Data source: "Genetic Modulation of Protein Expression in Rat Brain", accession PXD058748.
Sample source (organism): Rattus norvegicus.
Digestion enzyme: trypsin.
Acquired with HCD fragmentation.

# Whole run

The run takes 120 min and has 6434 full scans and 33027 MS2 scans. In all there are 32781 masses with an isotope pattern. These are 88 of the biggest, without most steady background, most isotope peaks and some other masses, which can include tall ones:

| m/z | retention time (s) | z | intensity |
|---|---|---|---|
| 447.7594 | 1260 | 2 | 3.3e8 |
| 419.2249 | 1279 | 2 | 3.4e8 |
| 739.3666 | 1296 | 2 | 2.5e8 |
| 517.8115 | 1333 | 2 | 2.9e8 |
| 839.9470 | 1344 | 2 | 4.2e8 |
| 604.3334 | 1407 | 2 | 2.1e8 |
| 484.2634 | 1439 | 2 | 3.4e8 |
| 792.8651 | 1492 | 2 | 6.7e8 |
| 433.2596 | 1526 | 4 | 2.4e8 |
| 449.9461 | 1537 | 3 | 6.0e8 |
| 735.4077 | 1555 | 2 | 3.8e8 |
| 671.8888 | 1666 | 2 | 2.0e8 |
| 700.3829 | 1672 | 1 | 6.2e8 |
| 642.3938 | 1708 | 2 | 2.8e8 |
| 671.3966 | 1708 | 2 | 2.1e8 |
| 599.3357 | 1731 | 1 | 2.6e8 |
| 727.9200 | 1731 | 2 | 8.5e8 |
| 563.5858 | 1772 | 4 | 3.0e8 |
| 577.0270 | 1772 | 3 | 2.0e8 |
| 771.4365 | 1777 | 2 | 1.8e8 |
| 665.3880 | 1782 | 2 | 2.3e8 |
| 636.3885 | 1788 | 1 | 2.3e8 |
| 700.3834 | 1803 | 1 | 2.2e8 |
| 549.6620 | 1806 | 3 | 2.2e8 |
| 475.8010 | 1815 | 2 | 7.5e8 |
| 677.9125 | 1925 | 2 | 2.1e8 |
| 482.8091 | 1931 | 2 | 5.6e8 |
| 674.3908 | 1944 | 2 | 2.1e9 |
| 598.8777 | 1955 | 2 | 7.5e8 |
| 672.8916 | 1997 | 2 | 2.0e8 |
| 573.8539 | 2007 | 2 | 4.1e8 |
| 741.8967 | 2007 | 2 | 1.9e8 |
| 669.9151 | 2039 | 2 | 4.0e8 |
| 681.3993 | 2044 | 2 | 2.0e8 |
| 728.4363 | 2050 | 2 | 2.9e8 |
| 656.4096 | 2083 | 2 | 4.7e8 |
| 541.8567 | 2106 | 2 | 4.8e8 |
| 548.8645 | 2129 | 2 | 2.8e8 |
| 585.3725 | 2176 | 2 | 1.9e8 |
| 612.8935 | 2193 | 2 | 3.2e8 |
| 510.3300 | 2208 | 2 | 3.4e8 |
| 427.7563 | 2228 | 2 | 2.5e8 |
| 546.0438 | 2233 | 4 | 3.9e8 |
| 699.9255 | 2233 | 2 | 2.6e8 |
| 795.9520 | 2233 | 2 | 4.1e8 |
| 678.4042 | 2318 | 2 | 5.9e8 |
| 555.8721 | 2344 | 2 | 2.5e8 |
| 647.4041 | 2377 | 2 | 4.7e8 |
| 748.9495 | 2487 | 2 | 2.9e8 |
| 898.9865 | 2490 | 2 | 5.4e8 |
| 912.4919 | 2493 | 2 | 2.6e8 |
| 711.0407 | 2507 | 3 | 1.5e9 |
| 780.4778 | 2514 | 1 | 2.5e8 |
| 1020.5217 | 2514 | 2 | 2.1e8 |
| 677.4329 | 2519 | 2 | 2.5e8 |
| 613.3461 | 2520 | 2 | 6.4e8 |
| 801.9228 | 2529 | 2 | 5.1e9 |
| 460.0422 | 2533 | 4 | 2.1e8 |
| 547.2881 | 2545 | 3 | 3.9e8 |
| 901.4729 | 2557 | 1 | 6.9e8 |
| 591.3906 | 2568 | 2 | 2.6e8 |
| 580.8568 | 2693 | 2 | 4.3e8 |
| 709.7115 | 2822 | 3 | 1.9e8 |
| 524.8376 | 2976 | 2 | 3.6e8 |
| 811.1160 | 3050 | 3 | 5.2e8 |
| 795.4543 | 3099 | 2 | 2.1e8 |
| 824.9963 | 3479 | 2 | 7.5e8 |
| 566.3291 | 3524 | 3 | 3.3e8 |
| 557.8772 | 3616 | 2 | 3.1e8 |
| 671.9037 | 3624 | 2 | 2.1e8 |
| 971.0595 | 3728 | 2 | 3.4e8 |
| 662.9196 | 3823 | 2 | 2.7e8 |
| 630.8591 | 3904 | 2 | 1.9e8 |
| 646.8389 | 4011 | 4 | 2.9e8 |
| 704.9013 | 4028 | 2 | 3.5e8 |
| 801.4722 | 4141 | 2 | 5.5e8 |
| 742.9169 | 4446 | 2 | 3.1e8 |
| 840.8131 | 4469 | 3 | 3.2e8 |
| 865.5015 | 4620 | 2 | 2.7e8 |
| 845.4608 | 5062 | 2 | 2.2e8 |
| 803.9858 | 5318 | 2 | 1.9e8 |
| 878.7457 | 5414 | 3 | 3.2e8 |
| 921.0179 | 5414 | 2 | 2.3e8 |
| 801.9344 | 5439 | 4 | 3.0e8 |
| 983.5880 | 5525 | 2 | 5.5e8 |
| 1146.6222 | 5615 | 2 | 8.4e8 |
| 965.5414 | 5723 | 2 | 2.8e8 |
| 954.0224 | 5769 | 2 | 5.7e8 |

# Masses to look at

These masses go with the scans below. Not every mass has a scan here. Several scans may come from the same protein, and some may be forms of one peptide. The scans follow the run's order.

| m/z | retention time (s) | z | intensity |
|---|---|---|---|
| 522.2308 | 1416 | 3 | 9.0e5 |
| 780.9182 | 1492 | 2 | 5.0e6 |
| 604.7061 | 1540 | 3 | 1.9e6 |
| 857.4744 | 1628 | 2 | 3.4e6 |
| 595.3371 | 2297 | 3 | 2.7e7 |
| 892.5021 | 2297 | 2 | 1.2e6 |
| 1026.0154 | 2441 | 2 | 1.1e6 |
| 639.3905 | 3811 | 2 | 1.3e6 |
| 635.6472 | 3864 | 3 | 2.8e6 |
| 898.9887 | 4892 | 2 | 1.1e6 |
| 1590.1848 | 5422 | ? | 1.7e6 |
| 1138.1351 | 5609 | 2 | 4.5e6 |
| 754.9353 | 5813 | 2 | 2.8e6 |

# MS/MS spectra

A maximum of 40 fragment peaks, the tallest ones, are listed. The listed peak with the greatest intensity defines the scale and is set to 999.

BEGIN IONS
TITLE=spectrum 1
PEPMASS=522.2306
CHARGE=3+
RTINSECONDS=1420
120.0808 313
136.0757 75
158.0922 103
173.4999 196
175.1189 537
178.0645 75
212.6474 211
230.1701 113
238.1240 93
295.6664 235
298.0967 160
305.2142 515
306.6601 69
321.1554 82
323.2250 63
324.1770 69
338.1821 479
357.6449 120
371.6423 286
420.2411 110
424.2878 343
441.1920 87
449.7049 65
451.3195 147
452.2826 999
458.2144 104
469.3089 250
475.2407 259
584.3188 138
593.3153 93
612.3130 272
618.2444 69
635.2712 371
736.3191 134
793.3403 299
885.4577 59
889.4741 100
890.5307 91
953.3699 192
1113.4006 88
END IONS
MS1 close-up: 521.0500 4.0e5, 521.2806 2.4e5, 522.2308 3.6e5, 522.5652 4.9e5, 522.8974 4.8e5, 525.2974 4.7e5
Plausible peptides:
- (tmtpro)-FC(cam)C(cam)GTC(cam)HYR - secure
Source protein: Shisa family member 7 (Shisa7, D3ZPJ0)
Fragment ions: {"y1": 175.12, "y2": 338.18, "y3": 475.24, "y3++": 238.12, "y4": 635.27, "y5": 736.32, "y6": 793.34, "y7": 953.37, "y8": 1113.40, "b1": 452.28, "b2": 612.31, "y1-NH3": 158.09, "y2-NH3": 321.16, "y3-NH3": 458.21, "y4-NH3": 618.24, "a1": 424.29, "a2": 584.32, "internal-C(cam)H": 298.10, "imm. F": 120.08, "imm. Y": 136.08, "cleaved tag": 305.21}

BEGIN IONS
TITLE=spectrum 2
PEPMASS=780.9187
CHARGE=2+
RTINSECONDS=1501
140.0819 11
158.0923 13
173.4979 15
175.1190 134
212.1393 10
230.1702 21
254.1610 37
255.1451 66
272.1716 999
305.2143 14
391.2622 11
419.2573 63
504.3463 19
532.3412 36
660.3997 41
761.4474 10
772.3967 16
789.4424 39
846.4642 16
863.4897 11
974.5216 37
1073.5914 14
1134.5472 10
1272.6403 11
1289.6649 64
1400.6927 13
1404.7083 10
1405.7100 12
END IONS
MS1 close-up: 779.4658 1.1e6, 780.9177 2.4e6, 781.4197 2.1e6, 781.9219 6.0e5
Plausible peptides:
- (tmtpro)-NLQEGQVTDPR - secure
Source protein: CCR4-NOT transcription complex subunit 9 (Cnot9, Q5PQL2)
Fragment ions: {"y1": 175.12, "y2": 272.17, "y7": 772.40, "b1": 419.26, "b2": 532.34, "b3": 660.40, "b4": 789.44, "b5": 846.46, "b6": 974.52, "b7": 1073.59, "b9": 1289.66, "y1-NH3": 158.09, "y2-H2O": 254.16, "y2-NH3": 255.15, "b9-NH3": 1272.64, "a1": 391.26, "a2": 504.35, "a4": 761.45, "cleaved tag": 305.21}

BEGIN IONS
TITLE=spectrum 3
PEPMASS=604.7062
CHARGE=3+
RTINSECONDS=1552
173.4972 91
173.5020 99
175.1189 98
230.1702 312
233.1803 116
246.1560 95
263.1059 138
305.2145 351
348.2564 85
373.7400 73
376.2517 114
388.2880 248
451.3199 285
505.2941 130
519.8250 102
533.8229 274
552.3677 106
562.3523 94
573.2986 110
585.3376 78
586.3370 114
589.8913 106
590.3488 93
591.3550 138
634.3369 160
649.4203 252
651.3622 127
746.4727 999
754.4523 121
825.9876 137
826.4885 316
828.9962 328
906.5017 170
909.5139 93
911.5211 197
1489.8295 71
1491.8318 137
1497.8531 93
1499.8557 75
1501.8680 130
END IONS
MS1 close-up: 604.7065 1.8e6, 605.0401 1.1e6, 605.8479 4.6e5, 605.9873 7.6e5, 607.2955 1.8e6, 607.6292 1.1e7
Plausible peptides:
- (tmtpro)-AEEK(tmtpro)PPTK(tmtpro) - secure
Source protein: Sodium channel regulatory subunit beta-4 (Scn4b, Q7M730)
Fragment ions: {"y1": 451.32, "y2": 552.37, "y3": 649.42, "y4": 746.47, "y4++": 373.74, "y5++": 589.89, "b1": 376.25, "b2": 505.29, "b3": 634.34, "b4++": 533.82, "a1": 348.26, "cleaved tag": 305.21}

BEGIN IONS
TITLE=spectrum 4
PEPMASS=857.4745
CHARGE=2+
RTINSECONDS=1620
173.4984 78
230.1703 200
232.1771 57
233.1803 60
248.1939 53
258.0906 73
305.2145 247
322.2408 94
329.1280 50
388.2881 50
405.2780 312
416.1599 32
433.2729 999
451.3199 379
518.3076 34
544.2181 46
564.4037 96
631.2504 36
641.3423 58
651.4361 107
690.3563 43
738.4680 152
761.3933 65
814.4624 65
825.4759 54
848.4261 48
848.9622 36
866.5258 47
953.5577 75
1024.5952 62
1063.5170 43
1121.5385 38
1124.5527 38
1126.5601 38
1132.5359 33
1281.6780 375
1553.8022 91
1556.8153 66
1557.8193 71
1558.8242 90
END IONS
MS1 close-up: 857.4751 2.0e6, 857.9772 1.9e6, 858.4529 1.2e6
Plausible peptides:
- (tmtpro)-QPC(cam)ASQSSLK(tmtpro) - secure
Source protein: Regulator of nonsense transcripts 1 (Upf1, A0A0U1RS25)
Fragment ions: {"y1": 451.32, "y2": 564.40, "y3": 651.44, "y4": 738.47, "y5": 866.53, "y6": 953.56, "y7": 1024.60, "y9": 1281.68, "y9++": 641.34, "b1": 433.27, "b3": 690.36, "b4": 761.39, "b5": 848.43, "b7": 1063.52, "b8-H2O": 1132.54, "a1": 405.28, "precursor-NH3++": 848.96, "internal-PC(cam)": 258.09, "internal-PC(cam)A": 329.13, "internal-PC(cam)AS": 416.16, "internal-PC(cam)ASQ": 544.22, "internal-PC(cam)ASQS": 631.25, "cleaved tag": 305.21}

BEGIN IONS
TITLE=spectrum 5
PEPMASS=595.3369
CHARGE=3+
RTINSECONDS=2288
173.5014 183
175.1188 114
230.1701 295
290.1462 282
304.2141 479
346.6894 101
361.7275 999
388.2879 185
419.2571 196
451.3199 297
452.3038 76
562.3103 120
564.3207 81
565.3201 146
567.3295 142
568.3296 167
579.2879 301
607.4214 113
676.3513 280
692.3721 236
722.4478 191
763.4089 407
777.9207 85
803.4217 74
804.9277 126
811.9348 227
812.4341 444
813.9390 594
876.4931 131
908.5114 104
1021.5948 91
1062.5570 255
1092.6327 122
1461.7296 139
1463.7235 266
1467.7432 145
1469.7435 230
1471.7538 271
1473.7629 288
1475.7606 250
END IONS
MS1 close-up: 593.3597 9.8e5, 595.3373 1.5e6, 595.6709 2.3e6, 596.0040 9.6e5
Plausible peptides:
- (tmtpro)-NC(cam)LALADDRK(tmtpro) - secure
Source protein: Core histone macro-H2A.1 (Macroh2a1, Q02874)
Fragment ions: {"y1": 451.32, "y2": 607.42, "y2++": 304.21, "y3": 722.45, "y3++": 361.73, "y5": 908.51, "y6": 1021.59, "y7": 1092.63, "b1": 419.26, "b2": 579.29, "b3": 692.37, "b4": 763.41, "b5": 876.49, "b7": 1062.56}

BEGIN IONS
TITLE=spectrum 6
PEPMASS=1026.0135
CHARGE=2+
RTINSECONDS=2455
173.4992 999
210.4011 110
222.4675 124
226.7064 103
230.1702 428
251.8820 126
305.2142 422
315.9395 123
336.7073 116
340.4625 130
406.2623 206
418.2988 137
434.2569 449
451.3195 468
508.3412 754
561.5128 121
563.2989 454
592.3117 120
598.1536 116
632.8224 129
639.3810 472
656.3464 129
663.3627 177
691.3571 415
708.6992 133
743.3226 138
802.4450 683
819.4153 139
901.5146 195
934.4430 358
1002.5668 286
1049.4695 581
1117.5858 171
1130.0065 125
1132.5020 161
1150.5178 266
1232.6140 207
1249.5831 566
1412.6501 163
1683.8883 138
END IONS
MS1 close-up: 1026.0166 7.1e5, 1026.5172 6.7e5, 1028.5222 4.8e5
Plausible peptides:
- (tmtpro)-EEQQDDTVYMGK(tmtpro) - secure
Source protein: Dynactin subunit 1 (Dctn1, P28023)
Fragment ions: {"y1": 451.32, "y2": 508.34, "y3": 639.38, "y4": 802.45, "y5": 901.51, "y6": 1002.57, "y7": 1117.59, "y8": 1232.61, "b1": 434.26, "b2": 563.30, "b3": 691.36, "b4": 819.42, "b5": 934.44, "b6": 1049.47, "b7": 1150.52, "b8": 1249.58, "b9": 1412.65, "b7-H2O": 1132.50, "a1": 406.26, "a3": 663.36, "cleaved tag": 305.21}

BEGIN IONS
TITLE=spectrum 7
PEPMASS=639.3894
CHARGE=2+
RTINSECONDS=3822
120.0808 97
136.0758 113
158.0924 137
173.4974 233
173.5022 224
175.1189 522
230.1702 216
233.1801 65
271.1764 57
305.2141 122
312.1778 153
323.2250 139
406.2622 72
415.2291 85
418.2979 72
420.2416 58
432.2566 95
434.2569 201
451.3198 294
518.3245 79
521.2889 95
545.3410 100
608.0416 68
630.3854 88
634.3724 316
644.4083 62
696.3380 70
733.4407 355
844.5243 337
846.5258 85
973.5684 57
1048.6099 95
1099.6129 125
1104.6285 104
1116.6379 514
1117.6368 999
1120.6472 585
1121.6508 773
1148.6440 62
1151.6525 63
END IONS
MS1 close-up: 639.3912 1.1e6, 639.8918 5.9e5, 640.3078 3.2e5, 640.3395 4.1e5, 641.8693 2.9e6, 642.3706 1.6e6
Plausible peptides:
- (tmtpro)-ESLVISGLR - secure
Source protein: Insulin receptor (Insr, P15127)
Fragment ions: {"y1": 175.12, "y4": 432.26, "y5": 545.34, "y6": 644.41, "y8": 844.52, "b1": 434.26, "b2": 521.29, "b3": 634.37, "b4": 733.44, "b5": 846.53, "y1-NH3": 158.09, "y2-NH3": 271.18, "y4-NH3": 415.23, "a1": 406.26, "precursor-H2O++": 630.39, "cleaved tag": 305.21}

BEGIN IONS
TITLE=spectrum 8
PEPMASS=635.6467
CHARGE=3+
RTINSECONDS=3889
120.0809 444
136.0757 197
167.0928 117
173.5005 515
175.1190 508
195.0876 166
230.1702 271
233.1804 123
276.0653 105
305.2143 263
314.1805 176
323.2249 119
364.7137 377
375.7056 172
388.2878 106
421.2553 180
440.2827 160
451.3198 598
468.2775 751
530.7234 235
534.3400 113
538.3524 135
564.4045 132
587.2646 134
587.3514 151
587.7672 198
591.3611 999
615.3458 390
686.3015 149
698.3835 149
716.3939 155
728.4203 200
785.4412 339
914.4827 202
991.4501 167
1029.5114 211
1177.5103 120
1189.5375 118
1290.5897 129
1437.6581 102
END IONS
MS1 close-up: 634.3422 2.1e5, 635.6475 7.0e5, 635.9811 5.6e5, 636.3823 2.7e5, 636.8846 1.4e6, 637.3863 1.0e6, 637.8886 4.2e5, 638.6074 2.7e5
Plausible peptides:
- (tmtpro)-YFTC(cam)DEGHGIFVR - secure
Source protein: Dynactin subunit 1 (Dctn1, P28023)
Fragment ions: {"y1": 175.12, "y3": 421.26, "y4": 534.34, "y5": 591.36, "y6": 728.42, "y6++": 364.71, "y7": 785.44, "y8": 914.48, "y9": 1029.51, "y10": 1189.54, "y11": 1290.59, "y12": 1437.66, "b1": 468.28, "b2": 615.35, "b3": 716.39, "b5": 991.45, "b7": 1177.51, "b9++": 686.30, "b3-H2O": 698.38, "a1": 440.28, "a2": 587.35, "internal-GH-CO": 167.09, "internal-GH": 195.09, "internal-C(cam)D": 276.07, "imm. F": 120.08, "imm. Y": 136.08, "cleaved tag": 305.21}

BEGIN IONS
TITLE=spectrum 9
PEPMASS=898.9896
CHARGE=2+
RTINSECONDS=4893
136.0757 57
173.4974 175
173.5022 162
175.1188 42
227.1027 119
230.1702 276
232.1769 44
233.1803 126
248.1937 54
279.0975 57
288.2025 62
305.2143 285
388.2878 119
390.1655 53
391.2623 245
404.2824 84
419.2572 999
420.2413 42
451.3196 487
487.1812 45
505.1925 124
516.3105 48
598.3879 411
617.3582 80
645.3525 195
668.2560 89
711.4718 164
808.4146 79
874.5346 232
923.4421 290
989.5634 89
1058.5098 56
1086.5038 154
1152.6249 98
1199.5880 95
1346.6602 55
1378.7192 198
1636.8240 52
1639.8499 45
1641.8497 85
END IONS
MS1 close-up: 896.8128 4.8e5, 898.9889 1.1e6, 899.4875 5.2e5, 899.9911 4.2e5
Plausible peptides:
- (tmtpro)-NPEYDYLFK(tmtpro) - secure
Source protein: Ras-related protein Rab-1B (Rab1b, P10536) (or a close relative)
Fragment ions: {"y1": 451.32, "y2": 598.39, "y3": 711.47, "y4": 874.53, "y5": 989.56, "y6": 1152.62, "y8": 1378.72, "b1": 419.26, "b2": 516.31, "b3": 645.35, "b4": 808.41, "b5": 923.44, "b6": 1086.50, "b7": 1199.59, "b8": 1346.66, "a1": 391.26, "a3": 617.36, "a6": 1058.51, "internal-PE": 227.10, "internal-YD": 279.10, "internal-PEY": 390.17, "internal-PEYD": 505.19, "internal-PEYDY": 668.26, "imm. Y": 136.08, "cleaved tag": 305.21}

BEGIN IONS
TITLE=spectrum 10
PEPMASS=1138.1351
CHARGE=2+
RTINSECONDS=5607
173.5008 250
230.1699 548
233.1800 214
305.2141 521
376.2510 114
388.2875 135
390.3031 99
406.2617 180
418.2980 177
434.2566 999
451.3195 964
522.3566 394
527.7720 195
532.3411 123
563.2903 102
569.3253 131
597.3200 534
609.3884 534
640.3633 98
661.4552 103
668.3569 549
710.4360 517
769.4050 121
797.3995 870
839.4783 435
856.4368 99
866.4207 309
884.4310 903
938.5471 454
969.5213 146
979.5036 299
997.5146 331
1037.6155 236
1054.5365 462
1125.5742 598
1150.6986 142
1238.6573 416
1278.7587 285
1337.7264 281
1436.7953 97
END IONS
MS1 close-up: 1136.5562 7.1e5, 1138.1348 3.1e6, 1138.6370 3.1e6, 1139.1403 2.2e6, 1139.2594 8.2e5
Plausible peptides:
- (tmtpro)-EYAESIGALVVETSAK(tmtpro) - secure
Source protein: Ras-related protein Rab-31 (Rab31, Q6GQP4)
Fragment ions: {"y1": 451.32, "y2": 522.36, "y3": 609.39, "y4": 710.44, "y5": 839.48, "y6": 938.55, "y7": 1037.62, "y8": 1150.70, "y10": 1278.76, "b1": 434.26, "b2": 597.32, "b3": 668.36, "b4": 797.40, "b5": 884.43, "b6": 997.51, "b7": 1054.54, "b8": 1125.57, "b9": 1238.66, "b10": 1337.73, "b11": 1436.80, "b5-H2O": 866.42, "b6-H2O": 979.50, "a1": 406.26, "a2": 569.33, "a3": 640.36, "a4": 769.41, "a5": 856.44, "a6": 969.52, "cleaved tag": 305.21}

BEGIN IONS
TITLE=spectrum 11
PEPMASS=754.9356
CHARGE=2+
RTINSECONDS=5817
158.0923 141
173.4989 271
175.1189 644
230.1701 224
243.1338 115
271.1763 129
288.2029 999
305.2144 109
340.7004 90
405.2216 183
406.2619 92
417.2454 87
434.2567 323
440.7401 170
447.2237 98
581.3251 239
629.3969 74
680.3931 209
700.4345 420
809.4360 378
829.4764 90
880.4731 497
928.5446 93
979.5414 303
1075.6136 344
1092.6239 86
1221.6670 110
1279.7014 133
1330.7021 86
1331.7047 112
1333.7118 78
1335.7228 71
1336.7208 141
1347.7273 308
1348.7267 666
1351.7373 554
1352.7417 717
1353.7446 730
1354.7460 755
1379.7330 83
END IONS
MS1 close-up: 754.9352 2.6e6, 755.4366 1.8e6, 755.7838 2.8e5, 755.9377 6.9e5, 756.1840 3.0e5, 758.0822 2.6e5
Plausible peptides:
- (tmtpro)-EFVEAVLELR - secure
Source protein: Core histone macro-H2A.1 (Macroh2a1, Q02874)
Fragment ions: {"y1": 175.12, "y2": 288.20, "y3": 417.25, "y5": 629.40, "y6": 700.43, "y7": 829.48, "y8": 928.54, "y9": 1075.61, "b1": 434.26, "b2": 581.33, "b3": 680.39, "b4": 809.44, "b5": 880.47, "b6": 979.54, "b7": 1092.62, "b8": 1221.67, "y1-NH3": 158.09, "y2-NH3": 271.18, "a1": 406.26, "internal-LE": 243.13, "internal-FVEA": 447.22, "cleaved tag": 305.21}

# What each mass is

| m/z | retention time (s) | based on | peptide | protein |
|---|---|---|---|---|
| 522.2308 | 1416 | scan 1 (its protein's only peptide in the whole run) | (tmtpro)-FC(cam)C(cam)GTC(cam)HYR | Shisa7 (rests on one peptide) |
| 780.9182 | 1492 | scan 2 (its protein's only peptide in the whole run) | (tmtpro)-NLQEGQVTDPR | Cnot9 (rests on one peptide) |
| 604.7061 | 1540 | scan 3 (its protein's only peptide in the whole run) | (tmtpro)-AEEK(tmtpro)PPTK(tmtpro) | Scn4b (rests on one peptide) |
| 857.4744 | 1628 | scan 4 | (tmtpro)-QPC(cam)ASQSSLK(tmtpro) | Upf1 |
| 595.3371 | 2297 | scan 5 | (tmtpro)-NC(cam)LALADDRK(tmtpro) | Macroh2a1 |
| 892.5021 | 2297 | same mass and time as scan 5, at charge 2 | (tmtpro)-NC(cam)LALADDRK(tmtpro) | Macroh2a1 |
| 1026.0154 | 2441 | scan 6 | (tmtpro)-EEQQDDTVYMGK(tmtpro) | Dctn1 |
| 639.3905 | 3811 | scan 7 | (tmtpro)-ESLVISGLR | Insr |
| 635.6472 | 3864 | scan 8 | (tmtpro)-YFTC(cam)DEGHGIFVR | Dctn1 |
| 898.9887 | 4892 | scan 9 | (tmtpro)-NPEYDYLFK(tmtpro) | Rab1b (or a close relative) |
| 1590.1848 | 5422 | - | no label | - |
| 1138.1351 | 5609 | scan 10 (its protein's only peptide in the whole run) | (tmtpro)-EYAESIGALVVETSAK(tmtpro) | Rab31 (rests on one peptide) |
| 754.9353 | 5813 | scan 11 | (tmtpro)-EFVEAVLELR | Macroh2a1 |

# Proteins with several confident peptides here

- Scans 5 and 11: 2 peptides of Core histone macro-H2A.1 (Macroh2a1, Q02874). These scans cover residues 236-245 and 292-301 of its 368 residues.
- Scans 6 and 8: 2 peptides of Dynactin subunit 1 (Dctn1, P28023). These scans cover residues 78-90 and 1238-1249 of its 1280 residues.